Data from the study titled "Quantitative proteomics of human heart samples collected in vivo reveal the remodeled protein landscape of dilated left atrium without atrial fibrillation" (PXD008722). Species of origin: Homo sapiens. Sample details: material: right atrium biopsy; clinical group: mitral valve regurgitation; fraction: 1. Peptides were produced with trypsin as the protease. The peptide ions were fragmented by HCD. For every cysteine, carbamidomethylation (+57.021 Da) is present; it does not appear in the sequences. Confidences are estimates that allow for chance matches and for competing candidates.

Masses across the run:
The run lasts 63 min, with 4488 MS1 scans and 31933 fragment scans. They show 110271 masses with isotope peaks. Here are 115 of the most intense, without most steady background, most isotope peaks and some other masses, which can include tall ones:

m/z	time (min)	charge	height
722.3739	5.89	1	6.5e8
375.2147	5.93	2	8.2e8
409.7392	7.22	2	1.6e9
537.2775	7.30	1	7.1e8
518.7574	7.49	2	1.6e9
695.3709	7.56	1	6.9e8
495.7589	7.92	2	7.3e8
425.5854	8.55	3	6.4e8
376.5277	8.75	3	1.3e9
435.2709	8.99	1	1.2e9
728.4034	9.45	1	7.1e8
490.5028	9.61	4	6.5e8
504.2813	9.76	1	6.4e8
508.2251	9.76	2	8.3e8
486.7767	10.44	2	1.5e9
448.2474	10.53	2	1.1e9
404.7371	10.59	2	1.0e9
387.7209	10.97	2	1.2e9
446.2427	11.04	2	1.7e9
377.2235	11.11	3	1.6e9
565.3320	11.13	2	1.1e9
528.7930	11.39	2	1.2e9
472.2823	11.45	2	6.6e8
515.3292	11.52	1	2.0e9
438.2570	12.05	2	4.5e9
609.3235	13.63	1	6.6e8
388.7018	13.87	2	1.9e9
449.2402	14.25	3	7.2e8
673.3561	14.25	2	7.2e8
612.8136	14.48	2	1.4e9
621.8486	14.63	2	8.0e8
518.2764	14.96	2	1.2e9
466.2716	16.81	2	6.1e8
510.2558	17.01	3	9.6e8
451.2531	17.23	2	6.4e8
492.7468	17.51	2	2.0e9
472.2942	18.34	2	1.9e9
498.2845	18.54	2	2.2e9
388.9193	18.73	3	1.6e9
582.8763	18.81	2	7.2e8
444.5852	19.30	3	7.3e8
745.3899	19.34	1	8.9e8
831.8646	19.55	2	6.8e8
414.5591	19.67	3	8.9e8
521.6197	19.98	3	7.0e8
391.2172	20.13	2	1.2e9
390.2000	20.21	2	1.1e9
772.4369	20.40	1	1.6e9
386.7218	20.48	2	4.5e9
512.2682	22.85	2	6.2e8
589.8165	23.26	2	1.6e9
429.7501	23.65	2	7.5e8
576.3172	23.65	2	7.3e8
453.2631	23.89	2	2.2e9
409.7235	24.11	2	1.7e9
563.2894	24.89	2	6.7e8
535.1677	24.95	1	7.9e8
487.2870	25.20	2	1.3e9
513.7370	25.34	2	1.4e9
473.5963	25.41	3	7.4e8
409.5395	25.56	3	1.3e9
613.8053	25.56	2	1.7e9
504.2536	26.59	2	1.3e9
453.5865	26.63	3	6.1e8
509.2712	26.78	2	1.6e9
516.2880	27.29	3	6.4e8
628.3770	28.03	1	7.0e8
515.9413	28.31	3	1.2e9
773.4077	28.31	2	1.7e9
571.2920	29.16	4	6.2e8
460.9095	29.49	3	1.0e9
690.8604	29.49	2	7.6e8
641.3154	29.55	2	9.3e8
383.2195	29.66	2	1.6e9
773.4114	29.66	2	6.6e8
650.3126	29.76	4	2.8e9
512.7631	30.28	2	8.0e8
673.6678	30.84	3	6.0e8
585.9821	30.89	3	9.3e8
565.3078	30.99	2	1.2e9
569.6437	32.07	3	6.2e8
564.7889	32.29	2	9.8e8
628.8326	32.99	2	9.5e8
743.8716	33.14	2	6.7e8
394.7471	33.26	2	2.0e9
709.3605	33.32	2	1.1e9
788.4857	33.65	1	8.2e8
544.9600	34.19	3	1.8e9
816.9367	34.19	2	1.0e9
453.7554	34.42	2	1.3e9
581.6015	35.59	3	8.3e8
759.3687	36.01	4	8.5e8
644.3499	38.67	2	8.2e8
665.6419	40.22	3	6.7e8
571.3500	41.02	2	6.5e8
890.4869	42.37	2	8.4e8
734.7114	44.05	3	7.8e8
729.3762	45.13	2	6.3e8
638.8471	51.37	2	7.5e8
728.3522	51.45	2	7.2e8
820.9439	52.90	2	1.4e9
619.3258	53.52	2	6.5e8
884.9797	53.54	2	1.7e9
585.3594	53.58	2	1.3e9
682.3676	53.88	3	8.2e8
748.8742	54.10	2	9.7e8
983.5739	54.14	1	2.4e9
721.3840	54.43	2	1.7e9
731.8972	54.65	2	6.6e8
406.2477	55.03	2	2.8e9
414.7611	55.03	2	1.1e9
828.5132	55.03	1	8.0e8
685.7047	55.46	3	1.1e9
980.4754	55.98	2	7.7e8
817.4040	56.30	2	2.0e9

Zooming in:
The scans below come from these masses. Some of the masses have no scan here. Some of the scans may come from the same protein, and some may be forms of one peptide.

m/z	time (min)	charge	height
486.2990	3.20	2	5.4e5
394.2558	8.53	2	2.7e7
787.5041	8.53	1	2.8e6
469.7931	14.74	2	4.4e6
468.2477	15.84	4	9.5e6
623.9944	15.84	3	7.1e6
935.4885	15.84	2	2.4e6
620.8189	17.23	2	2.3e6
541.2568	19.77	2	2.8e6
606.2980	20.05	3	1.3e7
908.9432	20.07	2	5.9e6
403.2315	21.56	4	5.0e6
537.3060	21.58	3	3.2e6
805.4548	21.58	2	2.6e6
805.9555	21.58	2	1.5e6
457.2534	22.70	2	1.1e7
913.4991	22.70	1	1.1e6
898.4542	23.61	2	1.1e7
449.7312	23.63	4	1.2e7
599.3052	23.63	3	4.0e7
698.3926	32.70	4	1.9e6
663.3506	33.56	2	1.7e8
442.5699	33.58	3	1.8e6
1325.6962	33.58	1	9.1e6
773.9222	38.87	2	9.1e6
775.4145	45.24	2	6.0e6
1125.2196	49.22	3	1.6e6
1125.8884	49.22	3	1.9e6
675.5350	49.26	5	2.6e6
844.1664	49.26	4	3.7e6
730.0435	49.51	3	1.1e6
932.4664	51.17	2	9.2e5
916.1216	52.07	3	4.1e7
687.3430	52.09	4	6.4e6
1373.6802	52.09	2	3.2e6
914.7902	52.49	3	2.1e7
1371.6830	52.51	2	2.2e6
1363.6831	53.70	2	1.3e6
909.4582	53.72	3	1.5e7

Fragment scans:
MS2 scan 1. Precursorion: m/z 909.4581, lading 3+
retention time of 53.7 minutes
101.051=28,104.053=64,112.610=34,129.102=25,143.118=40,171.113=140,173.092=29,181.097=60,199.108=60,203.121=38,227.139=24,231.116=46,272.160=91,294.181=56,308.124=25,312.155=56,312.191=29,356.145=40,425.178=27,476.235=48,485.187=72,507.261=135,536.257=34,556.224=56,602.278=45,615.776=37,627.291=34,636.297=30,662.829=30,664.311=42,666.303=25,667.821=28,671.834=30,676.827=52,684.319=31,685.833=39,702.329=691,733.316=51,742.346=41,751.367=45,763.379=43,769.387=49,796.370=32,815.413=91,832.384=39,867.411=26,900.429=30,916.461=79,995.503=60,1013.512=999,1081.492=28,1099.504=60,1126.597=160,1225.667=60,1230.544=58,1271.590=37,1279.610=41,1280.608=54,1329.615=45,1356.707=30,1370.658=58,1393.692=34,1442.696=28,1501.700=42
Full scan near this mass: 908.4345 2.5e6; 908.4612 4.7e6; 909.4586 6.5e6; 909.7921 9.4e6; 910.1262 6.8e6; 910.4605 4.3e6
Proposed peptide: VATPVDWKDGDSVMVLPTIPEEEAK - 0.99
From: Peroxiredoxin-6 (PRDX6, P30041)
Fragment matches: {"Imm-M": 104.053, "y1-H2O": 129.102, "a2": 143.118, "b2": 171.113, "internal-AT": 173.092, "internal-TP-H2O": 181.097, "internal-TP": 199.108, "internal-VM-CO": 203.121, "internal-VM": 231.116, "b3": 272.160, "internal-LPT-H2O": 294.181, "internal-PVD": 312.155, "internal-LPT": 312.191, "internal-PEE": 356.145, "y4": 476.235, "internal-PEEE": 485.187, "y9(2+)": 507.261, "internal-PEEEA": 556.224, "b12-H2O(2+)": 627.291, "b12(2+)": 636.297, "b13-H2O(2+)": 676.827, "y6-H2O": 684.319, "b13(2+)": 685.833, "y6": 702.329, "b14-H2O(2+)": 742.346, "b7": 769.387, "y7": 815.413, "y8": 916.461, "y9-H2O": 995.503, "y9": 1013.512, "y10": 1126.597, "y11": 1225.667, "b12": 1271.590, "y12": 1356.707, "b13": 1370.658, "b14": 1501.700}

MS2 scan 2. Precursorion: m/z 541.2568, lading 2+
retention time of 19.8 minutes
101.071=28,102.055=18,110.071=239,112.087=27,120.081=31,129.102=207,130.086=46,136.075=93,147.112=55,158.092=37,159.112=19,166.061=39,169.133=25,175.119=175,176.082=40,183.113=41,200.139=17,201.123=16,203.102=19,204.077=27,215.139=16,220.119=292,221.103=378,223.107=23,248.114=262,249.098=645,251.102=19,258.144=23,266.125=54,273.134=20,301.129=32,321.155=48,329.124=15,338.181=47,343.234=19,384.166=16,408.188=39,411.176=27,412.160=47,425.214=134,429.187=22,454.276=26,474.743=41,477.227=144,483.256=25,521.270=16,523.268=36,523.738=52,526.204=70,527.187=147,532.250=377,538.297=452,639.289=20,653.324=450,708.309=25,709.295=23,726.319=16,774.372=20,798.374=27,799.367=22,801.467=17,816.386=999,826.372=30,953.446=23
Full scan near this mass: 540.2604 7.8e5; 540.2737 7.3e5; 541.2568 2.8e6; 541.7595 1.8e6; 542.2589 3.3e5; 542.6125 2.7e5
Proposed peptide: QHYDLSYR - 0.99
From: Myomesin-1 (MYOM1, P52179)
Fragment matches: {"a1": 101.071, "Imm-H": 110.071, "Imm-R-NH3": 112.087, "Imm-Y": 136.075, "y1-NH3": 158.092, "y1": 175.119, "internal-LS-H2O": 183.113, "internal-LS": 201.123, "internal-SY-CO": 223.107, "b2-H2O": 248.114, "b2-NH3": 249.098, "internal-SY": 251.102, "b2": 266.125, "internal-HY-CO": 273.134, "internal-HY": 301.129, "y2-NH3": 321.155, "y2": 338.181, "y3-NH3": 408.188, "b3-H2O": 411.176, "b3-NH3": 412.160, "y3": 425.214, "b3": 429.187, "y7(2+)": 477.227, "y4-NH3": 521.270, "b4-H2O": 526.204, "b4-NH3": 527.187, "parent-H2O(2+)": 532.250, "y4": 538.297, "b5-H2O": 639.289, "y5": 653.324, "b6-H2O": 726.319, "y6-H2O": 798.374, "y6-NH3": 799.367, "y6": 816.386, "y7": 953.446}

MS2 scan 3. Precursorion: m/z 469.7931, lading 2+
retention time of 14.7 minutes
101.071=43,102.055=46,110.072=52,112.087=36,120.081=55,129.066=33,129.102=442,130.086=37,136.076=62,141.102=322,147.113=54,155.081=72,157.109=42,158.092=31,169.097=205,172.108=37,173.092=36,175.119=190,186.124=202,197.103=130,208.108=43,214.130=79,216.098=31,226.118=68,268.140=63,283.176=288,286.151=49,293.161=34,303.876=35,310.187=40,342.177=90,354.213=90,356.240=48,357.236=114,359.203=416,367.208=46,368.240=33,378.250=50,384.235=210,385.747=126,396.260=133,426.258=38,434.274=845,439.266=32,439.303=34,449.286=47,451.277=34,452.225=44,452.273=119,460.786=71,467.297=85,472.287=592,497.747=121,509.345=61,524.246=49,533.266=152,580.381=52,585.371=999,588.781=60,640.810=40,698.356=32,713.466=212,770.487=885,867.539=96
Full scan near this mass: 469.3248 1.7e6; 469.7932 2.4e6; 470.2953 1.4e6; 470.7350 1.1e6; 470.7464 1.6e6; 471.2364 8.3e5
Proposed peptide: APGKIIPSR - 0.99
From: Myomesin-1 (MYOM1, P52179)
Fragment matches: {"Imm-R-NH3": 112.087, "a2": 141.102, "internal-PG": 155.081, "y1-H2O": 157.109, "y1-NH3": 158.092, "b2": 169.097, "y1": 175.119, "internal-GK": 186.124, "b3-H2O": 208.108, "b3": 226.118, "internal-PGK": 283.176, "y3-NH3": 342.177, "b4": 354.213, "y6(2+)": 357.236, "y3": 359.203, "y7(2+)": 385.747, "internal-PGKI": 396.260, "y8(2+)": 434.274, "a5": 439.303, "b5-H2O": 449.286, "parent-H2O(2+)": 460.786, "b5": 467.297, "y4": 472.287, "internal-PGKII": 509.345, "b6": 580.381, "y5": 585.371, "y6": 713.466, "y7": 770.487, "y8": 867.539}

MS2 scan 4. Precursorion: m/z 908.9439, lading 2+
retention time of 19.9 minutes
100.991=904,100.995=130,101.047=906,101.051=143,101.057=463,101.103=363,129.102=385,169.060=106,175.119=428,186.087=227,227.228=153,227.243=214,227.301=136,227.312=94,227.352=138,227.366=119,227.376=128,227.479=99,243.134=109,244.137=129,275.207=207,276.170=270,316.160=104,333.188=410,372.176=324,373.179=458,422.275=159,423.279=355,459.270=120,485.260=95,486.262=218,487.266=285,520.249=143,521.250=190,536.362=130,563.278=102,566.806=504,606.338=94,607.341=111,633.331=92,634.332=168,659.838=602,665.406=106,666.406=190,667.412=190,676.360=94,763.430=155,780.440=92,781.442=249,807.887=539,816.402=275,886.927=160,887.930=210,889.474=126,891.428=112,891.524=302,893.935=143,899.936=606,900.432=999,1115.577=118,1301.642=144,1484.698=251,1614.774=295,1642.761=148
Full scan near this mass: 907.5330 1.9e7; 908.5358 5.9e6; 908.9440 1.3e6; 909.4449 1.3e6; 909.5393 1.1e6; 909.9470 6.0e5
Proposed peptide: GQPSEGESRNVLTESAR - 0.99
From: Glutamine amidotransferase-like class 1 domain-containing protein 3, mitochondrial (GATD3, P0DPI2)
Fragment matches: {"b2-NH3": 169.060, "y1": 175.119, "b2": 186.087, "y3-NH3": 316.160, "y3": 333.188, "y5": 563.278, "y10(2+)": 566.806, "y12(2+)": 659.838, "y6": 676.360, "y15-NH3(2+)": 807.887, "y15(2+)": 816.402, "y8": 889.474, "parent-H2O(2+)": 899.936, "parent-NH3(2+)": 900.432, "y10-NH3": 1115.577, "y12-NH3": 1301.642, "b14": 1484.698, "y15-NH3": 1614.774, "b16": 1642.761}

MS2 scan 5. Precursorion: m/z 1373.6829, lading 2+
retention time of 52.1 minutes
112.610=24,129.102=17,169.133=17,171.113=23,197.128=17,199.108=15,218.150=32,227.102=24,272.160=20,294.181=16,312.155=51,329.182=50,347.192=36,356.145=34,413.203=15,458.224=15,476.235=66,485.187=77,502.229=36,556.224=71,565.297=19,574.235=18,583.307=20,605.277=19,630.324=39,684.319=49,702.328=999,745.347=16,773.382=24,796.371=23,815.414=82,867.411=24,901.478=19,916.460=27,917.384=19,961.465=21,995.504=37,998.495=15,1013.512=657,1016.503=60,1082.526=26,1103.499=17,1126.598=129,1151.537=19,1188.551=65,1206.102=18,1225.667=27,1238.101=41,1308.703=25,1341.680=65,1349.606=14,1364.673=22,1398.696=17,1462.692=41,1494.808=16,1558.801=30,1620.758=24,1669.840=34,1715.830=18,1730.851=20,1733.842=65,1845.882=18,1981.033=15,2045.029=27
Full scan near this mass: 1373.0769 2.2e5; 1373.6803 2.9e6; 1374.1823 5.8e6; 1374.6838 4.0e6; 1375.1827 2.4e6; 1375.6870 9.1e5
Against scan 1, the neutral mass is about 20.00 Da heavier. The peaks in common include scan 1's b3, y4, y6, y7, y8, y9, y10 and y11.
Proposed peptide: VATPVDW(kyn)KDGDSVM(ox)VLPTIPEEEAK - 0.90
From: Peroxiredoxin-6 (PRDX6, P30041)
Fragment matches: {"y1-H2O": 129.102, "internal-PV-CO": 169.133, "b2": 171.113, "internal-PV": 197.128, "internal-TP": 199.108, "y2": 218.150, "internal-PE": 227.102, "b3": 272.160, "internal-PVD": 312.155, "y3-H2O": 329.182, "y3": 347.192, "internal-PEE": 356.145, "internal-TPVD": 413.203, "y4-H2O": 458.224, "y4": 476.235, "internal-PEEE": 485.187, "internal-PVDW(kyn)": 502.229, "internal-PEEEA": 556.224, "b6-H2O": 565.297, "b6": 583.307, "y5": 605.277, "internal-PVDW(kyn)K": 630.324, "y6-H2O": 684.319, "y6": 702.328, "internal-PVDW(kyn)KD": 745.347, "b7": 773.382, "y7": 815.414, "b8": 901.478, "y8": 916.460, "y9-H2O": 995.504, "b9-H2O": 998.495, "y9": 1013.512, "b9": 1016.503, "y19(2+)": 1082.526, "y10": 1126.598, "b11": 1188.551, "y22-CH4SO(2+)": 1206.102, "y11": 1225.667, "y22(2+)": 1238.101, "y12-CH4SO": 1308.703, "parent-CH4SO(2+)": 1341.680, "parent-H2O(2+)": 1364.673, "y14-CH4SO": 1494.808, "y14": 1558.801, "b15": 1620.758, "b16-CH4SO": 1669.840, "b16-H2O": 1715.830, "y16": 1730.851, "b16": 1733.842, "y17": 1845.882, "b19-CH4SO": 1981.033, "b19": 2045.029}

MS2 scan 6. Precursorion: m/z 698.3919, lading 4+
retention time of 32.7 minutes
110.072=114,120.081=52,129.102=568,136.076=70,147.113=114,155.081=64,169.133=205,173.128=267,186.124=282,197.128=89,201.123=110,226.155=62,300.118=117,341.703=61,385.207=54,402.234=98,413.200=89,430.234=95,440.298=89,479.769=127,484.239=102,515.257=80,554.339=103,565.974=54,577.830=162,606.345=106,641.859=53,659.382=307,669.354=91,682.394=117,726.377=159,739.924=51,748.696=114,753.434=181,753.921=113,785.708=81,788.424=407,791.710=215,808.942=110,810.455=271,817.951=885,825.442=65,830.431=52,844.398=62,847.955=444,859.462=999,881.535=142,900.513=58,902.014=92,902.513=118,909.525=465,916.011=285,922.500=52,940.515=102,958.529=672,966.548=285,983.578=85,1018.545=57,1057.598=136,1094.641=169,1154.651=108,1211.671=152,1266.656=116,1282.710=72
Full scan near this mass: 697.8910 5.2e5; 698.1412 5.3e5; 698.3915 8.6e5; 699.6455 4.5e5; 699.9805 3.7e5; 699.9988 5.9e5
Proposed peptide: VRAINQAGVGKPSDLAGPVVAETRPGTK picked at isotope +2 - 0.99
From: Myomesin-1 (MYOM1, P52179)
Fragment matches: {"y1-H2O": 129.102, "y1": 147.113, "internal-GP": 155.081, "internal-PV-CO": 169.133, "internal-GK": 186.124, "internal-PV": 197.128, "internal-KP": 226.155, "internal-PSD": 300.118, "b6(2+)": 341.703, "y4-NH3": 385.207, "y4": 402.234, "internal-PSDL": 413.200, "y8(2+)": 430.234, "b4": 440.298, "y9(2+)": 479.769, "internal-PSDLA": 484.239, "b5": 554.339, "y11(2+)": 577.830, "y12(2+)": 606.345, "y13(2+)": 641.859, "y6": 659.382, "b6": 682.394, "b7": 753.434, "b15(2+)": 753.921, "y7": 788.424, "b17-H2O(2+)": 808.942, "b8": 810.455, "b17(2+)": 817.951, "y17(2+)": 847.955, "y8": 859.462, "a9": 881.535, "b9": 909.525, "b19(2+)": 916.011, "y19(2+)": 940.515, "y9": 958.529, "b10": 966.548, "y10": 1057.598, "b11": 1094.641, "y11": 1154.651, "y12": 1211.671, "y13": 1282.710}

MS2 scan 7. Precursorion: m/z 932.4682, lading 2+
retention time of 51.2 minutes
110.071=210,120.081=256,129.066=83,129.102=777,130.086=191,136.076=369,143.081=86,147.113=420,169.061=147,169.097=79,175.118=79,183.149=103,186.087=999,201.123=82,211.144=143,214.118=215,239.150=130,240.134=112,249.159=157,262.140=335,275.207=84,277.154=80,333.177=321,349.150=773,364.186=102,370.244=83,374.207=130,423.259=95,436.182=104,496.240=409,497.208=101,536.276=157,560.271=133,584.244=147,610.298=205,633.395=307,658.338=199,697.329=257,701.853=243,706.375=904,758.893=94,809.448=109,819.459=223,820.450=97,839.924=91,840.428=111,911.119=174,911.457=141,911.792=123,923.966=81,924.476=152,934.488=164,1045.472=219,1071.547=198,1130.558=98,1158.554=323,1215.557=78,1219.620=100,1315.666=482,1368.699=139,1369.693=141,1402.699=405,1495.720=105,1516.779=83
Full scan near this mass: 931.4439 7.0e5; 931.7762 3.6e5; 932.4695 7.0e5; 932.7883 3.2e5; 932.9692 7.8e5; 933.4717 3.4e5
Proposed peptide: GQYISPFHDIPIYADK - 0.99
From: Inorganic pyrophosphatase (PPA1, Q15181)
Fragment matches: {"Imm-H": 110.071, "Imm-F": 120.081, "y1-H2O": 129.102, "y1-NH3": 130.086, "Imm-Y": 136.076, "y1": 147.113, "b2-NH3": 169.061, "internal-IP-CO": 183.149, "b2": 186.087, "internal-IS": 201.123, "internal-IP": 211.144, "internal-YI-CO": 249.159, "y2": 262.140, "internal-YI": 277.154, "y3": 333.177, "b3": 349.150, "internal-YIS": 364.186, "internal-PIY": 374.207, "y4": 496.240, "y9(2+)": 536.276, "internal-PIYAD": 560.271, "internal-PFHDI": 610.298, "y11(2+)": 658.338, "y12(2+)": 701.853, "y6": 706.375, "y7": 819.459, "y14(2+)": 839.924, "y14(2+) M+1": 840.428, "y8": 934.488, "b9": 1045.472, "y9": 1071.547, "a10": 1130.558, "b10": 1158.554, "y11": 1315.666, "b12": 1368.699, "b12 M+1": 1369.693, "y12": 1402.699}

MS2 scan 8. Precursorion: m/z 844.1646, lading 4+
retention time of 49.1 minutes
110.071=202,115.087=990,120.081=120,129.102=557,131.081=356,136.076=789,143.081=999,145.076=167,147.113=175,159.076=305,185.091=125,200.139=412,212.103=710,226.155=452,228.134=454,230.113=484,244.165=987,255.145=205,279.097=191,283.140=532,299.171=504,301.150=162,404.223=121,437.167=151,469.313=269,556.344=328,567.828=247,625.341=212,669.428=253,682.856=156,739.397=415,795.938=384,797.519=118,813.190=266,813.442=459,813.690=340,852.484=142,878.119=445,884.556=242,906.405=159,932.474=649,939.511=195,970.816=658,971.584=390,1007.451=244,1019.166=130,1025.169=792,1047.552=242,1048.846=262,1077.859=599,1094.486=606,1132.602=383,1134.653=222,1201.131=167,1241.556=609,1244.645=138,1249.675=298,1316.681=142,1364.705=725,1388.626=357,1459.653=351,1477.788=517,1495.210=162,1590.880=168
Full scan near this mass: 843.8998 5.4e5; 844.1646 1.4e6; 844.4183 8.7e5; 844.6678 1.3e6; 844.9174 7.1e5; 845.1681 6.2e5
Proposed peptide: AASAYDYGSSHGLTDSSLLLDDYSSKLSPKPK - 0.99
From: Myomesin-1 (MYOM1, P52179)
Fragment matches: {"Imm-H": 110.071, "a2": 115.087, "y1-H2O": 129.102, "internal-AS-CO": 131.081, "Imm-Y": 136.076, "b2": 143.081, "y1": 147.113, "internal-AS": 159.076, "internal-SP": 185.091, "b3-H2O": 212.103, "y2-H2O": 226.155, "b3": 230.113, "y2": 244.165, "internal-YD": 279.097, "b4-H2O": 283.140, "b4": 301.150, "internal-SAYD": 437.167, "y4": 469.313, "y5": 556.344, "y10(2+)": 567.828, "y11(2+)": 625.341, "y6": 669.428, "y12(2+)": 682.856, "y13(2+)": 739.397, "y14(2+)": 795.938, "y7": 797.519, "y15(2+)": 852.484, "y25(3+)": 878.119, "y8": 884.556, "y26(3+)": 932.474, "y17(2+)": 939.511, "y27(3+)": 970.816, "y9": 971.584, "y28(3+)": 1025.169, "y19(2+)": 1047.552, "y29(3+)": 1048.846, "y30(3+)": 1077.859, "y21(2+)": 1132.602, "y10": 1134.653, "y22(2+)": 1201.131, "y23(2+)": 1244.645, "y11": 1249.675, "y25(2+)": 1316.681, "y12": 1364.705, "y13": 1477.788, "y14": 1590.880}

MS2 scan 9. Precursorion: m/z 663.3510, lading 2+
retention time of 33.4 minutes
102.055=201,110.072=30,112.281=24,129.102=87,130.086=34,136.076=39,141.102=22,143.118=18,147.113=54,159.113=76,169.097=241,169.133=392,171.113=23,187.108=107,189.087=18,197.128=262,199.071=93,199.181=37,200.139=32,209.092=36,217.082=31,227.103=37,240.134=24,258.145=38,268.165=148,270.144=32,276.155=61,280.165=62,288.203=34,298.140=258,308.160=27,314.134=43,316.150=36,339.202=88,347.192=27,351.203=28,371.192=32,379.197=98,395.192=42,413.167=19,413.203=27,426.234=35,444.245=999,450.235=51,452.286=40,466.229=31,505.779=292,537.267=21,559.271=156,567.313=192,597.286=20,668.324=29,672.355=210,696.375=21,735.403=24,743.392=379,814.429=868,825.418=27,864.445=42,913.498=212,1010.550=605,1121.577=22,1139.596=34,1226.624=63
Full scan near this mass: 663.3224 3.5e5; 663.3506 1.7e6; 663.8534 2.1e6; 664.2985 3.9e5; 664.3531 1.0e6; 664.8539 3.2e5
Proposed peptide: VSEPVAALDPAEK - 0.99
From: Myomesin-1 (MYOM1, P52179)
Fragment matches: {"Imm-E": 102.055, "y1-H2O": 129.102, "y1-NH3": 130.086, "internal-VA-CO": 143.118, "y1": 147.113, "a2": 159.113, "b2-H2O": 169.097, "internal-PV-CO": 169.133, "internal-VA": 171.113, "b2": 187.108, "internal-SE-CO": 189.087, "internal-PV": 197.128, "internal-SE-H2O": 199.071, "internal-EP-H2O": 209.092, "internal-SE": 217.082, "internal-EP": 227.103, "y2-H2O": 258.145, "internal-PVA": 268.165, "y2": 276.155, "b3-H2O": 298.140, "internal-SEP": 314.134, "b3": 316.150, "internal-PVAA": 339.202, "y3": 347.192, "internal-AALD": 371.192, "b4-H2O": 395.192, "internal-DPAE": 413.167, "b4": 413.203, "y4-H2O": 426.234, "y4": 444.245, "internal-PVAAL": 452.286, "y10(2+)": 505.779, "y5": 559.271, "internal-PVAALD": 567.313, "y6": 672.355, "y7": 743.392, "y8": 814.429, "b9-H2O": 864.445, "y9": 913.498, "y10": 1010.550, "y11-H2O": 1121.577, "y11": 1139.596, "y12": 1226.624}

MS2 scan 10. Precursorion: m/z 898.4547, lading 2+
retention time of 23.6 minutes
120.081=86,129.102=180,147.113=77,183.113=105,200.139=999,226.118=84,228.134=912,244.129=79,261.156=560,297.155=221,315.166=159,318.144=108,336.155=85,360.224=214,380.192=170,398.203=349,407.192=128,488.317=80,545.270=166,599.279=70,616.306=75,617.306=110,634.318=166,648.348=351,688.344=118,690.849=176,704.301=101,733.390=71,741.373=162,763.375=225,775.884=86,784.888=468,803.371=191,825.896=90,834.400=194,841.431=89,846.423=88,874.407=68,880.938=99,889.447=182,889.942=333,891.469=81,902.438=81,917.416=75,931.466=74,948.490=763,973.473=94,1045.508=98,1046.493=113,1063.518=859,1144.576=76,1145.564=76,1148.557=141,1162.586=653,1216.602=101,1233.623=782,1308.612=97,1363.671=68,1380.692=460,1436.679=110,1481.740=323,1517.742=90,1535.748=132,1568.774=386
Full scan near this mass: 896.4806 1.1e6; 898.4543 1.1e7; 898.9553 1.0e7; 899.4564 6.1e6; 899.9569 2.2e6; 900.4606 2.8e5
Proposed peptide: NLSTFAVDGKDCKVNK - 0.99
From: Glutamine amidotransferase-like class 1 domain-containing protein 3, mitochondrial (GATD3, P0DPI2)
Fragment matches: {"Imm-F": 120.081, "y1-H2O": 129.102, "y1": 147.113, "a2": 200.139, "b2": 228.134, "y2-NH3": 244.129, "y2": 261.156, "b3-H2O": 297.155, "b3": 315.166, "internal-STF-H2O": 318.144, "internal-STF": 336.155, "y3": 360.224, "b4-H2O": 398.203, "internal-STFA": 407.192, "y4": 488.317, "b5-H2O": 545.270, "b6-H2O": 616.306, "b6": 634.318, "y5": 648.348, "y12(2+)": 690.849, "b7": 733.390, "y13(2+)": 741.373, "y6": 763.375, "y14-H2O(2+)": 775.884, "y14(2+)": 784.888, "y15(2+)": 841.431, "parent-H2O(2+)": 889.447, "parent-NH3(2+)": 889.942, "y7": 891.469, "y8-NH3": 931.466, "y8": 948.490, "y9-H2O": 1045.508, "y9-NH3": 1046.493, "y9": 1063.518, "y10-H2O": 1144.576, "y10-NH3": 1145.564, "b11": 1148.557, "y10": 1162.586, "y11-NH3": 1216.602, "y11": 1233.623, "y12-NH3": 1363.671, "y12": 1380.692, "b13": 1436.679, "y13": 1481.740, "b14-H2O": 1517.742, "b14": 1535.748, "y14": 1568.774}

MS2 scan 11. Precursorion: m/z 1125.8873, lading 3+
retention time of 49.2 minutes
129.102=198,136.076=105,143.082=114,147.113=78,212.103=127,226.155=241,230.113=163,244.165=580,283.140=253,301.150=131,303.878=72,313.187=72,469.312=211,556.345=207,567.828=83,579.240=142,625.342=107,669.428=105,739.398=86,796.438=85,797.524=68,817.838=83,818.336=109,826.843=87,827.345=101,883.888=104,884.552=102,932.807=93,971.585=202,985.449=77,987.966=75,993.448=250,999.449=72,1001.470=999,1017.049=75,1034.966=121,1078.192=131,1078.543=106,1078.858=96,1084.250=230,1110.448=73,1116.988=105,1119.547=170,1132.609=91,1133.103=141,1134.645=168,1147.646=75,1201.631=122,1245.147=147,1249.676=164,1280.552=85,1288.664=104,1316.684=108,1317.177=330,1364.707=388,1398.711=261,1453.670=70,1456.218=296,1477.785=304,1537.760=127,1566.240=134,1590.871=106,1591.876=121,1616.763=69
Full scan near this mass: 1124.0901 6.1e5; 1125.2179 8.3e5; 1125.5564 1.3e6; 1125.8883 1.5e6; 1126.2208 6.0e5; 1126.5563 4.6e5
Proposed peptide: AASAYDYGSSHGLTDSSLLLDDYSSKLSPKPK picked at isotope +2 - 0.99
From: Myomesin-1 (MYOM1, P52179)
Fragment matches: {"y1-H2O": 129.102, "Imm-Y": 136.076, "b2": 143.082, "y1": 147.113, "b3-H2O": 212.103, "y2-H2O": 226.155, "b3": 230.113, "y2": 244.165, "b4-H2O": 283.140, "b4": 301.150, "internal-SPK": 313.187, "y4": 469.312, "y5": 556.345, "y10(2+)": 567.828, "b6": 579.240, "y11(2+)": 625.342, "y6": 669.428, "y13(2+)": 739.398, "y7": 797.524, "b17-H2O(2+)": 826.843, "b17-H2O(2+) M+1": 827.345, "y8": 884.552, "y9": 971.585, "b11": 1110.448, "parent-NH3(3+)": 1119.547, "y21(2+)": 1132.609, "y21(2+) M+1": 1133.103, "y10": 1134.645, "y11": 1249.676, "b13": 1280.552, "y25(2+)": 1316.684, "y25(2+) M+1": 1317.177, "y12": 1364.707, "y13": 1477.785, "y14": 1590.871, "y14 M+1": 1591.876}

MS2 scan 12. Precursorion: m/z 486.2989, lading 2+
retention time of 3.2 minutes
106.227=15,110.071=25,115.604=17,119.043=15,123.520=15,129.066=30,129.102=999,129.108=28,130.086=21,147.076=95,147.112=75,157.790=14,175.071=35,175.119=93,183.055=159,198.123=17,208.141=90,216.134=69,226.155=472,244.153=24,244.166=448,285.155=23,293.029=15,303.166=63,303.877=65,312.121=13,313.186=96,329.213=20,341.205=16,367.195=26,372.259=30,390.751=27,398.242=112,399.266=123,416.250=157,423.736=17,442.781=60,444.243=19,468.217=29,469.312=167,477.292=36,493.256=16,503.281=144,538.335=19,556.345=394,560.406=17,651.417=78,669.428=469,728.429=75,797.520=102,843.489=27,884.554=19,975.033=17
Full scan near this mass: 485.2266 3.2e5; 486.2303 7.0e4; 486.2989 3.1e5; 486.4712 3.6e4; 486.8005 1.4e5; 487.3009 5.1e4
Compared with scan 8, this peptide measures about 2402.05 Da lighter. The peaks in common include that scan's y1, y2, y4, y5, y6, y7 and y8.
Proposed peptide: SSKLSPKPK - 0.99
From: Myomesin-1 (MYOM1, P52179)
Fragment matches: {"y1-H2O": 129.102, "y1-NH3": 130.086, "a2": 147.076, "y1": 147.112, "b2": 175.071, "internal-SK-H2O": 198.123, "internal-SK": 216.134, "y2-H2O": 226.155, "y2": 244.166, "b3-H2O": 285.155, "b3": 303.166, "internal-SPK": 313.186, "y3": 372.259, "y7-NH3(2+)": 390.751, "b4-H2O": 398.242, "y7(2+)": 399.266, "b4": 416.250, "y8(2+)": 442.781, "y4": 469.312, "parent-H2O(2+)": 477.292, "b5": 503.281, "y5-H2O": 538.335, "y5": 556.345, "y6-H2O": 651.417, "y6": 669.428, "b7": 728.429, "y7": 797.520, "y8": 884.554}

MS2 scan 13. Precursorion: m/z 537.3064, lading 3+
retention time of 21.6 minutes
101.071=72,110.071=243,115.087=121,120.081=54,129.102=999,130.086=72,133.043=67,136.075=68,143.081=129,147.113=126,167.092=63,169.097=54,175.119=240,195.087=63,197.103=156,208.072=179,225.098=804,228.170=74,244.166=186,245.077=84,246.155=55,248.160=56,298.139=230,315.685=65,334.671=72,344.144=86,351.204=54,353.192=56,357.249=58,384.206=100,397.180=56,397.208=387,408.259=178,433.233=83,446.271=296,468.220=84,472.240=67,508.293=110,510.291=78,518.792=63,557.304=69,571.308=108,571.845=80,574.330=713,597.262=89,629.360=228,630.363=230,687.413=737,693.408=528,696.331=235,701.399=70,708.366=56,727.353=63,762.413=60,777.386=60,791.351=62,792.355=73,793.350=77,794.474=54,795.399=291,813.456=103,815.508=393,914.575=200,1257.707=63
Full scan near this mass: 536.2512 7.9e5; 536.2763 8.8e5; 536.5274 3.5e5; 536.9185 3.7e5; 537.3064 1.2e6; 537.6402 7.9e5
Proposed peptide: SHKDEVVKIQSLAR - 0.99
From: Ras GTPase-activating-like protein IQGAP1 (IQGAP1, P46940)
Fragment matches: {"Imm-Q": 101.071, "Imm-H": 110.071, "y1": 175.119, "a2": 197.103, "b2": 225.098, "internal-VK": 228.170, "internal-DE": 245.077, "y2": 246.155, "internal-DEV": 344.144, "b3": 353.192, "y7(2+)": 408.259, "y4": 446.271, "b4": 468.220, "internal-KDEV": 472.240, "y13(3+)": 508.293, "b9(2+)": 518.792, "y5-NH3": 557.304, "y10(2+)": 571.845, "y5": 574.330, "b5": 597.262, "y11(2+)": 629.360, "y6": 687.413, "y12(2+)": 693.408, "b6": 696.331, "b7-H2O": 777.386, "b7": 795.399, "y7": 815.508, "y8": 914.575, "y11": 1257.707}

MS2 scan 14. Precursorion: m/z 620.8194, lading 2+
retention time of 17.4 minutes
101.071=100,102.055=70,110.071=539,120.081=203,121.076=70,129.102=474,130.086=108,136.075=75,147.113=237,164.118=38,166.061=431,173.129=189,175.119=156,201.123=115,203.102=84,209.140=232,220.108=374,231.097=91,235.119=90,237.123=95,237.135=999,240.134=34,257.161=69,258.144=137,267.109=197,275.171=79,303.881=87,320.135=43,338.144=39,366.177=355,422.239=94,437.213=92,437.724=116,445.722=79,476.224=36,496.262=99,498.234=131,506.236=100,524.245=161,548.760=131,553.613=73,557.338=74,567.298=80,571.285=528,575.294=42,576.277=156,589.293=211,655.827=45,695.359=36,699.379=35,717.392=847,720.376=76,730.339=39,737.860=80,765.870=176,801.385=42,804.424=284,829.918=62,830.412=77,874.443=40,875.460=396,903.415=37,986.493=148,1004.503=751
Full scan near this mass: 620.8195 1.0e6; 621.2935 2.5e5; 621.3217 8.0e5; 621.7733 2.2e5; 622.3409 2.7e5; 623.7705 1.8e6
Proposed peptide: VHEASPPTFQK - 0.99
From: Myomesin-1 (MYOM1, P52179)
Fragment matches: {"Imm-Q": 101.071, "Imm-E": 102.055, "Imm-H": 110.071, "Imm-F": 120.081, "y1-H2O": 129.102, "y1-NH3": 130.086, "y1": 147.113, "a2": 209.140, "b2": 237.135, "y2-H2O": 257.161, "y2-NH3": 258.144, "internal-HE": 267.109, "y2": 275.171, "internal-HEA-H2O": 320.135, "internal-HEA": 338.144, "b3": 366.177, "y3": 422.239, "b4": 437.213, "b5-H2O": 506.236, "b5": 524.245, "y10(2+)": 571.285, "y6-H2O": 699.379, "y6": 717.392, "b8-H2O": 801.385, "y7": 804.424, "y8": 875.460, "y9-H2O": 986.493, "y9": 1004.503}

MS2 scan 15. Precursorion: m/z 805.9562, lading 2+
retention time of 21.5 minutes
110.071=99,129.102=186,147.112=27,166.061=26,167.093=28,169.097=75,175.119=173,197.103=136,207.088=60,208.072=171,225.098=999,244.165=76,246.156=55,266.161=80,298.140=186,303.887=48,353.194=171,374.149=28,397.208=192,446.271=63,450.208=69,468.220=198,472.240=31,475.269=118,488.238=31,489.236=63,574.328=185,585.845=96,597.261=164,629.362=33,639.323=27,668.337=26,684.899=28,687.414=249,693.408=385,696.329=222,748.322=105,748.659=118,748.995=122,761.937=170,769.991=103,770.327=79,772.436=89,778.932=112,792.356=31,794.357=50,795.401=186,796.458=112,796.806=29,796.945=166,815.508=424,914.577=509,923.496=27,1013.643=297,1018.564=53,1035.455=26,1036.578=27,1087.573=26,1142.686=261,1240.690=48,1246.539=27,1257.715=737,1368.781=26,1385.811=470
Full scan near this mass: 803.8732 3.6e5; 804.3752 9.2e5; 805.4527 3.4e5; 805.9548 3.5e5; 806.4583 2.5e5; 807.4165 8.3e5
Proposed peptide: SHKDEVVKIQSLAR picked at isotope +1 - 0.99
From: Ras GTPase-activating-like protein IQGAP1 (IQGAP1, P46940)
Fragment matches: {"Imm-H": 110.071, "y1": 175.119, "a2": 197.103, "b2-H2O": 207.088, "b2": 225.098, "y2": 246.156, "internal-HK": 266.161, "b3": 353.194, "y4": 446.271, "b4-H2O": 450.208, "b4": 468.220, "internal-KDEV": 472.240, "y5": 574.328, "b5": 597.261, "y11(2+)": 629.362, "a6": 668.337, "y12-NH3(2+)": 684.899, "y6": 687.414, "y12(2+)": 693.408, "b6": 696.329, "y13(2+)": 761.937, "b7": 795.401, "parent-NH3(2+)": 796.945, "y7": 815.508, "y8": 914.577, "b8": 923.496, "y9": 1013.643, "b9-H2O": 1018.564, "b9": 1036.578, "y10": 1142.686, "y11-NH3": 1240.690, "y11": 1257.715, "y12-NH3": 1368.781, "y12": 1385.811}

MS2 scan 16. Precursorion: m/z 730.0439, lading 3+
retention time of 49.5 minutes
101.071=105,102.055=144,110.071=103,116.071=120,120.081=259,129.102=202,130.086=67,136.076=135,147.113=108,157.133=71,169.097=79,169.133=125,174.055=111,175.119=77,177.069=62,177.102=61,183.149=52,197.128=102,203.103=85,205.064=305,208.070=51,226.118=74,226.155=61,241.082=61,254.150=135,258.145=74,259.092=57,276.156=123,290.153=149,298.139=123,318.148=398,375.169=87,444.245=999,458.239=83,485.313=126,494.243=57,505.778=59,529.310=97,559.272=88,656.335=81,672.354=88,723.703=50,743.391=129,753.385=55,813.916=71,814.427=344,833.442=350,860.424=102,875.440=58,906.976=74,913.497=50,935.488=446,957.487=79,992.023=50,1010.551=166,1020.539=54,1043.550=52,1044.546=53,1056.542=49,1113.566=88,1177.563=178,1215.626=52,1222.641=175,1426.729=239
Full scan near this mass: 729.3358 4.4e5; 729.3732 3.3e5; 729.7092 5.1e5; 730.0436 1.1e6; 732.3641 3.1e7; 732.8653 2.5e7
Proposed peptide: M(ox)GIGFPSRVSEPVAALDPAEK picked at isotope +1 - 0.99
From: Myomesin-1 (MYOM1, P52179)
Fragment matches: {"Imm-E": 102.055, "Imm-F": 120.081, "y1-H2O": 129.102, "y1-NH3": 130.086, "y1": 147.113, "internal-PA": 169.097, "internal-PV-CO": 169.133, "a2": 177.069, "internal-PV": 197.128, "b2": 205.064, "b3-CH4SO": 254.150, "y2-H2O": 258.145, "y2": 276.156, "a3": 290.153, "internal-PAE": 298.139, "b3": 318.148, "b4": 375.169, "y4": 444.245, "b5-CH4SO": 458.239, "y10(2+)": 505.778, "y5": 559.272, "internal-PSRVSE": 656.335, "y6": 672.354, "parent-H2O(3+)": 723.703, "y7": 743.391, "y8": 814.427, "y16(2+)": 833.442, "y17(2+)": 906.976, "y9": 913.497, "y18(2+)": 935.488, "y19(2+)": 992.023, "y10": 1010.551, "y20(2+)": 1020.539, "b11-CH4SO": 1113.566, "b11": 1177.563}

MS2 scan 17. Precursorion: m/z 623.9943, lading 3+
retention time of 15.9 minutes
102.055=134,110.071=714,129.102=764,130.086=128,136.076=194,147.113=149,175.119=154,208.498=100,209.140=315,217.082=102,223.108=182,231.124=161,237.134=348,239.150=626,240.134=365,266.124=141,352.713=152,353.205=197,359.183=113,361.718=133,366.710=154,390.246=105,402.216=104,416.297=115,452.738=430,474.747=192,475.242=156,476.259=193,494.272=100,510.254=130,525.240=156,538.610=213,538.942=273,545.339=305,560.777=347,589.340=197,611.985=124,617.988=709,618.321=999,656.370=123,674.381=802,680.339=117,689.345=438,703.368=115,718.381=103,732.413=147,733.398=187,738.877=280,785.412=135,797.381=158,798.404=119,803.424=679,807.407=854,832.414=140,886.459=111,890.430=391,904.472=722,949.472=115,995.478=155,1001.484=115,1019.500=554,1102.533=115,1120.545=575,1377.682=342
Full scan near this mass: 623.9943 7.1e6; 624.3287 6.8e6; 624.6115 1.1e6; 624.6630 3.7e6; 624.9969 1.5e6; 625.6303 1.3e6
Proposed peptide: QKHVSGITDTEEERIK - 0.99
From: Myomesin-1 (MYOM1, P52179)
Fragment matches: {"Imm-E": 102.055, "Imm-H": 110.071, "y1-H2O": 129.102, "y1-NH3": 130.086, "y1": 147.113, "internal-HV-CO": 209.140, "internal-TD": 217.082, "internal-HV": 237.134, "b2-H2O": 239.150, "b2-NH3": 240.134, "b7-H2O(2+)": 366.710, "y6(2+)": 402.216, "y3": 416.297, "y7(2+)": 452.738, "b9-H2O(2+)": 474.747, "b9-NH3(2+)": 475.242, "b4-NH3": 476.259, "y8(2+)": 510.254, "y14(3+)": 538.610, "y14(3+) M+1": 538.942, "y4": 545.339, "y9(2+)": 560.777, "parent-H2O(3+)": 617.988, "parent-NH3(3+)": 618.321, "y5-H2O": 656.370, "y5": 674.381, "y12-H2O(2+)": 680.339, "y12(2+)": 689.345, "b7-H2O": 732.413, "b7-NH3": 733.398, "y13(2+)": 738.877, "y6-H2O": 785.412, "b14-NH3(2+)": 797.381, "y14-H2O(2+)": 798.404, "y6": 803.424, "y14(2+)": 807.407, "y7-H2O": 886.459, "y7": 904.472, "b9-NH3": 949.472, "y8-H2O": 1001.484, "y8": 1019.500, "y9-H2O": 1102.533, "y9": 1120.545, "y12": 1377.682}

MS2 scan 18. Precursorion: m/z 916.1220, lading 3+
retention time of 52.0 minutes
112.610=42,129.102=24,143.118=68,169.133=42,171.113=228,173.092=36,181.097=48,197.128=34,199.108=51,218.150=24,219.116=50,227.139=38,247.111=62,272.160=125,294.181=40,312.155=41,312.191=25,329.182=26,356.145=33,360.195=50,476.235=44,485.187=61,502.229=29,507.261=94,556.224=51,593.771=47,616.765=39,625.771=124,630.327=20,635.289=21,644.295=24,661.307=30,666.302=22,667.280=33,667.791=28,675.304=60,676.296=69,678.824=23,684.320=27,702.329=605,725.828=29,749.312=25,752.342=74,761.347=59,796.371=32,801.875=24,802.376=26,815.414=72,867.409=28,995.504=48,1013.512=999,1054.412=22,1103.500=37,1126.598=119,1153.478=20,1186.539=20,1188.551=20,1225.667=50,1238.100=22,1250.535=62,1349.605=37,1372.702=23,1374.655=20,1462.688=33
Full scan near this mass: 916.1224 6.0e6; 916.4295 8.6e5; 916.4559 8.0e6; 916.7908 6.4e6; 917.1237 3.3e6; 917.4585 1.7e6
Proposed peptide: VATPVDW(kyn)KDGDSVM(ox)VLPTIPEEEAK - 0.35
From: Peroxiredoxin-6 (PRDX6, P30041), if the peptide is right
Fragment matches: {"y1-H2O": 129.102, "a2": 143.118, "internal-PV-CO": 169.133, "b2": 171.113, "internal-AT": 173.092, "internal-TP-H2O": 181.097, "internal-PV": 197.128, "internal-TP": 199.108, "y2": 218.150, "internal-VM(ox)-CO": 219.116, "internal-VM(ox)": 247.111, "b3": 272.160, "internal-LPT-H2O": 294.181, "internal-PVD": 312.155, "internal-LPT": 312.191, "y3-H2O": 329.182, "internal-PEE": 356.145, "internal-M(ox)VL": 360.195, "y4": 476.235, "internal-PEEE": 485.187, "internal-PVDW(kyn)": 502.229, "y9(2+)": 507.261, "internal-PEEEA": 556.224, "internal-PVDW(kyn)K": 630.327, "b13-H2O(2+)": 678.824, "y6-H2O": 684.320, "y6": 702.329, "b14-H2O(2+)": 752.342, "b14(2+)": 761.347, "b15-H2O(2+)": 801.875, "b15-NH3(2+)": 802.376, "y7": 815.414, "y9-H2O": 995.504, "y9": 1013.512, "y10": 1126.598, "b11": 1188.551, "y11": 1225.667, "y22(2+)": 1238.100, "y12": 1372.702, "b13": 1374.655}

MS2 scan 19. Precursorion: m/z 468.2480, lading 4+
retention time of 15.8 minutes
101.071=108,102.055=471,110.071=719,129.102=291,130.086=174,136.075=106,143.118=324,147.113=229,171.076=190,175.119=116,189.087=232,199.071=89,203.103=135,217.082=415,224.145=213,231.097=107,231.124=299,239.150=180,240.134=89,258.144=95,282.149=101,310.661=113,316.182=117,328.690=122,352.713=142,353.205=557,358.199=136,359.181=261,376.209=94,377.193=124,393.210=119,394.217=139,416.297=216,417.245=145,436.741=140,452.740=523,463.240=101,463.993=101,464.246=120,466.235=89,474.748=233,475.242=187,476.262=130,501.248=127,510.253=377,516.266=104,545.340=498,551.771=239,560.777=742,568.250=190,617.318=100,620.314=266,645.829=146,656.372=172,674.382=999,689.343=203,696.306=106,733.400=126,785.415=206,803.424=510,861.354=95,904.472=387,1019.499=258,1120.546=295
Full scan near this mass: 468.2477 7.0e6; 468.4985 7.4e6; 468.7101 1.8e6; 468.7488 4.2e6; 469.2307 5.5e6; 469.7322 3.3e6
Same neutral mass as scan 17, in a different charge state and at about the same time. The peaks in common include scan 17's y6, y7, y7(2+), y8, y8(2+), y9, y9(2+) and y12(2+).
Proposed peptide: QKHVSGITDTEEERIK - 0.99
From: Myomesin-1 (MYOM1, P52179)
Fragment matches: {"a1": 101.071, "Imm-E": 102.055, "Imm-H": 110.071, "y1-H2O": 129.102, "y1-NH3": 130.086, "y1": 147.113, "internal-TD-CO": 189.087, "internal-TD-H2O": 199.071, "internal-TE-CO": 203.103, "internal-TD": 217.082, "internal-TE": 231.097, "b2-H2O": 239.150, "b2-NH3": 240.134, "internal-SGI": 258.144, "b5-NH3(2+)": 282.149, "b6-NH3(2+)": 310.661, "y5-H2O(2+)": 328.690, "b3-H2O": 376.209, "b3-NH3": 377.193, "y6-H2O(2+)": 393.210, "b3": 394.217, "y3": 416.297, "y7(2+)": 452.740, "parent-NH3(4+)": 463.993, "parent-NH3(4+) M+1": 464.246, "b9-H2O(2+)": 474.748, "b9-NH3(2+)": 475.242, "b4-NH3": 476.262, "y8-H2O(2+)": 501.248, "y8(2+)": 510.253, "y4": 545.340, "y9-H2O(2+)": 551.771, "y9(2+)": 560.777, "y10(2+)": 617.318, "b6-NH3": 620.314, "y11(2+)": 645.829, "y5-H2O": 656.372, "y5": 674.382, "y12(2+)": 689.343, "b7-NH3": 733.400, "y6-H2O": 785.415, "y6": 803.424, "y7": 904.472, "y8": 1019.499, "y9": 1120.546}

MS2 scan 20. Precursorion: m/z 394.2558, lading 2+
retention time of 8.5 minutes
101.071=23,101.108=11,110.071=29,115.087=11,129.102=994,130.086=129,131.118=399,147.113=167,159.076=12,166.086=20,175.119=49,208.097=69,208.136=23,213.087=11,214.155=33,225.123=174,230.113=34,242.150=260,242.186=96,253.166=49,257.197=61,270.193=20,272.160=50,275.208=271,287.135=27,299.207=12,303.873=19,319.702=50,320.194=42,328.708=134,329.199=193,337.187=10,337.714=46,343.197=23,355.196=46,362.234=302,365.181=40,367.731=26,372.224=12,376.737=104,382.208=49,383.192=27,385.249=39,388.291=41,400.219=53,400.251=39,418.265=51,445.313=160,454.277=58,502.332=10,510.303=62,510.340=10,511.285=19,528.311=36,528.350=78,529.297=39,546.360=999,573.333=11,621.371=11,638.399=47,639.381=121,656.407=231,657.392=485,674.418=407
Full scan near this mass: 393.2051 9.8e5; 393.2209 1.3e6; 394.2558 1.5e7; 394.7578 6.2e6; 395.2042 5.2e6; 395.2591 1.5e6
Proposed peptide: IQTGLKK - 0.99
From: Ras GTPase-activating-like protein IQGAP1 (IQGAP1, P46940)
Fragment matches: {"Imm-Q": 101.071, "Imm-K": 101.108, "y1-H2O": 129.102, "y1-NH3": 130.086, "y1": 147.113, "internal-TG": 159.076, "a2": 214.155, "b2-NH3": 225.123, "internal-QT": 230.113, "b2": 242.150, "internal-LK": 242.186, "y2-H2O": 257.197, "internal-TGL": 272.160, "y2": 275.208, "internal-QTG": 287.135, "internal-GLK": 299.207, "y6-H2O(2+)": 328.708, "y6-NH3(2+)": 329.199, "y6(2+)": 337.714, "b3": 343.197, "a4": 372.224, "b4-H2O": 382.208, "b4-NH3": 383.192, "parent-H2O(2+)": 385.249, "y3": 388.291, "b4": 400.219, "y4": 445.313, "y5-H2O": 528.350, "y5": 546.360, "y6-H2O": 656.407, "y6-NH3": 657.392, "y6": 674.418}

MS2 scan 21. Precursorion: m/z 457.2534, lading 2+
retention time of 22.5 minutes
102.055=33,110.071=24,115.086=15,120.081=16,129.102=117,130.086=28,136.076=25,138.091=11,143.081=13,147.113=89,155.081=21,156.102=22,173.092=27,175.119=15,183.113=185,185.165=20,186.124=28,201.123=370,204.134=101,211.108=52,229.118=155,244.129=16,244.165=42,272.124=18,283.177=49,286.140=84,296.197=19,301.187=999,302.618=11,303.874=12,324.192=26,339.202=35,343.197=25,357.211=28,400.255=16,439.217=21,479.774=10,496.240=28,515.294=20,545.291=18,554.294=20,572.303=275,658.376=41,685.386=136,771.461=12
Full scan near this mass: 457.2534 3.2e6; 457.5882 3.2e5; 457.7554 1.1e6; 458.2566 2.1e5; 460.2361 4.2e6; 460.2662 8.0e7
Proposed peptide: EVIDGVPGK - 0.99
From: Myomesin-1 (MYOM1, P52179)
Fragment matches: {"a1": 102.055, "y1-H2O": 129.102, "y1-NH3": 130.086, "y1": 147.113, "internal-PG": 155.081, "y2-H2O": 186.124, "a2": 201.123, "y2": 204.134, "b2-H2O": 211.108, "b2": 229.118, "internal-DGV": 272.124, "y3-H2O": 283.177, "internal-IDG": 286.140, "y3": 301.187, "b3-H2O": 324.192, "y7(2+)": 343.197, "y4": 400.255, "b4-H2O": 439.217, "b5-H2O": 496.240, "y6-H2O": 554.294, "y6": 572.303, "y7": 685.386}

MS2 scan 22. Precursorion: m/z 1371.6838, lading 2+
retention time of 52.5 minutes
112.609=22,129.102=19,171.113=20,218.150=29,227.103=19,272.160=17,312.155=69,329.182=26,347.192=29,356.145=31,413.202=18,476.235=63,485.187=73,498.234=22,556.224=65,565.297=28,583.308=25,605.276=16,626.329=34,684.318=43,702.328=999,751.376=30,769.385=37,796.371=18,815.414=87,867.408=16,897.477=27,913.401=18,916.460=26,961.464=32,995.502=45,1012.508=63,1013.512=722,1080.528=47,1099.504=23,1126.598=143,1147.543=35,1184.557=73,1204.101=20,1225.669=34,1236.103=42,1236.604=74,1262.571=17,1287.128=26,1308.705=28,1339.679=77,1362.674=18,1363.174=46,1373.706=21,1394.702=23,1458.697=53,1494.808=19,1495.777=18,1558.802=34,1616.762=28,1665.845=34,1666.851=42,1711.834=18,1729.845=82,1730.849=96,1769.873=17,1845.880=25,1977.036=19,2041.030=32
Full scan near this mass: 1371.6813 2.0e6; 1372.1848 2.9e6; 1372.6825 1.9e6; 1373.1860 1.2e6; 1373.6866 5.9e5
Relative to scan 5, this peptide measures about 4.00 Da lighter. The peaks in common include that scan's y7, y8, y9, y10, y11, y14, y16 and y17. Shifted by that mass: that scan's b7 to 769.385, b8 to 897.477, b9 to 1012.508, b11 to 1184.557, b15 to 1616.762.
Proposed peptide: VATPVDWKDGDSVM(ox)VLPTIPEEEAK - 0.99
From: Peroxiredoxin-6 (PRDX6, P30041)
Fragment matches: {"y1-H2O": 129.102, "b2": 171.113, "y2": 218.150, "internal-PE": 227.103, "b3": 272.160, "internal-PVD": 312.155, "y3-H2O": 329.182, "y3": 347.192, "internal-PEE": 356.145, "internal-TPVD": 413.202, "y4": 476.235, "internal-PEEE": 485.187, "internal-PVDW": 498.234, "internal-PEEEA": 556.224, "b6-H2O": 565.297, "b6": 583.308, "y5": 605.276, "internal-PVDWK": 626.329, "y6-H2O": 684.318, "y6": 702.328, "b7-H2O": 751.376, "b7": 769.385, "y7": 815.414, "b8": 897.477, "y8": 916.460, "b9": 1012.508, "y9": 1013.512, "y19(2+)": 1080.528, "y10": 1126.598, "b11": 1184.557, "y22-CH4SO(2+)": 1204.101, "y11": 1225.669, "y22(2+)": 1236.103, "y22(2+) M+1": 1236.604, "y12-CH4SO": 1308.705, "parent-CH4SO(2+)": 1339.679, "parent-H2O(2+)": 1362.674, "parent-NH3(2+)": 1363.174, "y14-CH4SO": 1494.808, "y14": 1558.802, "b15": 1616.762, "b16-CH4SO": 1665.845, "y16-CH4SO": 1666.851, "b16-H2O": 1711.834, "b16": 1729.845, "y16": 1730.849, "y17": 1845.880, "b19-CH4SO": 1977.036, "b19": 2041.030}

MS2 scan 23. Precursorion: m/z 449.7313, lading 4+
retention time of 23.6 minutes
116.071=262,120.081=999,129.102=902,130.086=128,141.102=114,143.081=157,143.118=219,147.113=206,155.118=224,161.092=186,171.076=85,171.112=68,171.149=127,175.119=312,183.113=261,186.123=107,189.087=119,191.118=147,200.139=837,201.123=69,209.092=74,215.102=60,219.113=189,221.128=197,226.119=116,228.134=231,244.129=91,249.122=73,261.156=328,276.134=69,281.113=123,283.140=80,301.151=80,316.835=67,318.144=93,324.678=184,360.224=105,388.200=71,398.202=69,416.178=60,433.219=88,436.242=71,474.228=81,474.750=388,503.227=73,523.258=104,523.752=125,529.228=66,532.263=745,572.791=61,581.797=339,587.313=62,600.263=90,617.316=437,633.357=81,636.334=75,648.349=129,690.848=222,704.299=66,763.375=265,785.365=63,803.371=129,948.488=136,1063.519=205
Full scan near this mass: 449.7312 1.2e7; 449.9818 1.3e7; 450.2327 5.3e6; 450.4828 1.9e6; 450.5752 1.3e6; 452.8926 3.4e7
The same neutral mass as scan 10, in a different charge state and at about the same time. Shared peaks include that scan's y1, y2, y3, y5, y6, y8, y9 and y12(2+).
Proposed peptide: NLSTFAVDGKDCKVNK - 0.99
From: Glutamine amidotransferase-like class 1 domain-containing protein 3, mitochondrial (GATD3, P0DPI2)
Fragment matches: {"Imm-F": 120.081, "y1-H2O": 129.102, "y1-NH3": 130.086, "internal-AV-CO": 143.118, "y1": 147.113, "internal-ST-CO": 161.092, "internal-ST-H2O": 171.076, "internal-AV": 171.112, "internal-LS-H2O": 183.113, "internal-GK": 186.123, "internal-ST": 189.087, "internal-FA-CO": 191.118, "a2": 200.139, "internal-LS": 201.123, "internal-VD": 215.102, "internal-FA": 219.113, "internal-TF-CO": 221.128, "b2": 228.134, "y2-NH3": 244.129, "internal-TF": 249.122, "y2": 261.156, "internal-DGK": 301.151, "y8(3+)": 316.835, "y5(2+)": 324.678, "y3": 360.224, "y10(3+)": 388.200, "b4-H2O": 398.202, "internal-DGKD": 416.178, "y8(2+)": 474.750, "internal-DCKV": 503.227, "y9-H2O(2+)": 523.258, "y9-NH3(2+)": 523.752, "y9(2+)": 532.263, "y10-H2O(2+)": 572.791, "y10(2+)": 581.797, "y11(2+)": 617.316, "y5": 648.349, "y12(2+)": 690.848, "y6": 763.375, "y8": 948.488, "y9": 1063.519}

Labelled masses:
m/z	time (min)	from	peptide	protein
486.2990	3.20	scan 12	SSKLSPKPK	MYOM1
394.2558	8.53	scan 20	IQTGLKK	IQGAP1
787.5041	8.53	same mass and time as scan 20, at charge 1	IQTGLKK	IQGAP1
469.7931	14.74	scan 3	APGKIIPSR	MYOM1
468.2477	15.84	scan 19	QKHVSGITDTEEERIK	MYOM1
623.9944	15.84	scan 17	QKHVSGITDTEEERIK	MYOM1
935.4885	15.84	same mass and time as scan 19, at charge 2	QKHVSGITDTEEERIK	MYOM1
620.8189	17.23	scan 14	VHEASPPTFQK	MYOM1
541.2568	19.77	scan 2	QHYDLSYR	MYOM1
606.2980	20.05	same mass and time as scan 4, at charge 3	GQPSEGESRNVLTESAR	GATD3
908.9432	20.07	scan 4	GQPSEGESRNVLTESAR	GATD3
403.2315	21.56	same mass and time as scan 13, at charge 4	SHKDEVVKIQSLAR	IQGAP1
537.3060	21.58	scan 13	SHKDEVVKIQSLAR	IQGAP1
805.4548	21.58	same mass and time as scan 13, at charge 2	SHKDEVVKIQSLAR	IQGAP1
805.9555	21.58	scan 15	SHKDEVVKIQSLAR picked at isotope +1	IQGAP1
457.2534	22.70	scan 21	EVIDGVPGK	MYOM1
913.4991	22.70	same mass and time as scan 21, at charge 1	EVIDGVPGK	MYOM1
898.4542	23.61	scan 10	NLSTFAVDGKDCKVNK	GATD3
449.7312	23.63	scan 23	NLSTFAVDGKDCKVNK	GATD3
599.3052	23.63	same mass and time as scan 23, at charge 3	NLSTFAVDGKDCKVNK	GATD3
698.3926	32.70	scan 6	VRAINQAGVGKPSDLAGPVVAETRPGTK picked at isotope +2	MYOM1
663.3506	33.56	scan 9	VSEPVAALDPAEK	MYOM1
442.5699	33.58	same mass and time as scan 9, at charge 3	VSEPVAALDPAEK	MYOM1
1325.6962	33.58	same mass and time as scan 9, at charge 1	VSEPVAALDPAEK	MYOM1
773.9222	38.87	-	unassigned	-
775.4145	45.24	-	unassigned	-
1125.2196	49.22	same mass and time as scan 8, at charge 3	AASAYDYGSSHGLTDSSLLLDDYSSKLSPKPK	MYOM1
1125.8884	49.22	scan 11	AASAYDYGSSHGLTDSSLLLDDYSSKLSPKPK picked at isotope +2	MYOM1
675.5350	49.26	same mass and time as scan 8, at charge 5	AASAYDYGSSHGLTDSSLLLDDYSSKLSPKPK	MYOM1
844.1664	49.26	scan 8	AASAYDYGSSHGLTDSSLLLDDYSSKLSPKPK	MYOM1
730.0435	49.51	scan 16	M(ox)GIGFPSRVSEPVAALDPAEK picked at isotope +1	MYOM1
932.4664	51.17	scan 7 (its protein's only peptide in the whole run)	GQYISPFHDIPIYADK	PPA1 (rests on one peptide)
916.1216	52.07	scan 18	VATPVDW(kyn)KDGDSVM(ox)VLPTIPEEEAK (only a guess)	PRDX6, if the peptide is right
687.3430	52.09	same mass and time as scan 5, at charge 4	VATPVDW(kyn)KDGDSVM(ox)VLPTIPEEEAK	PRDX6
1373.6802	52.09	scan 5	VATPVDW(kyn)KDGDSVM(ox)VLPTIPEEEAK	PRDX6
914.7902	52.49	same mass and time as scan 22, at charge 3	VATPVDWKDGDSVM(ox)VLPTIPEEEAK	PRDX6
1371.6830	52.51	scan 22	VATPVDWKDGDSVM(ox)VLPTIPEEEAK	PRDX6
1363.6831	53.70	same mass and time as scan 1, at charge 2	VATPVDWKDGDSVMVLPTIPEEEAK	PRDX6
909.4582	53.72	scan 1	VATPVDWKDGDSVMVLPTIPEEEAK	PRDX6

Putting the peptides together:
- Scans 2, 3, 6, 8, 9, 11, 12, 14, 16, 17, 19 and 21: 10 peptides of Myomesin-1 (MYOM1, P52179). These scans cover residues 11-18, 86-117, 145-160, 590-610, 741-749, 861-871, 974-982 and 1115-1142 of its 1685 residues.
- Scans 4, 10 and 23: 2 peptides of Glutamine amidotransferase-like class 1 domain-containing protein 3, mitochondrial (GATD3, P0DPI2). These scans cover residues 95-111 and 142-157 of its 268 residues.
- Scans 13, 15 and 20: 2 peptides of Ras GTPase-activating-like protein IQGAP1 (IQGAP1, P46940). These scans cover residues 804-817 and 1459-1465 of its 1657 residues.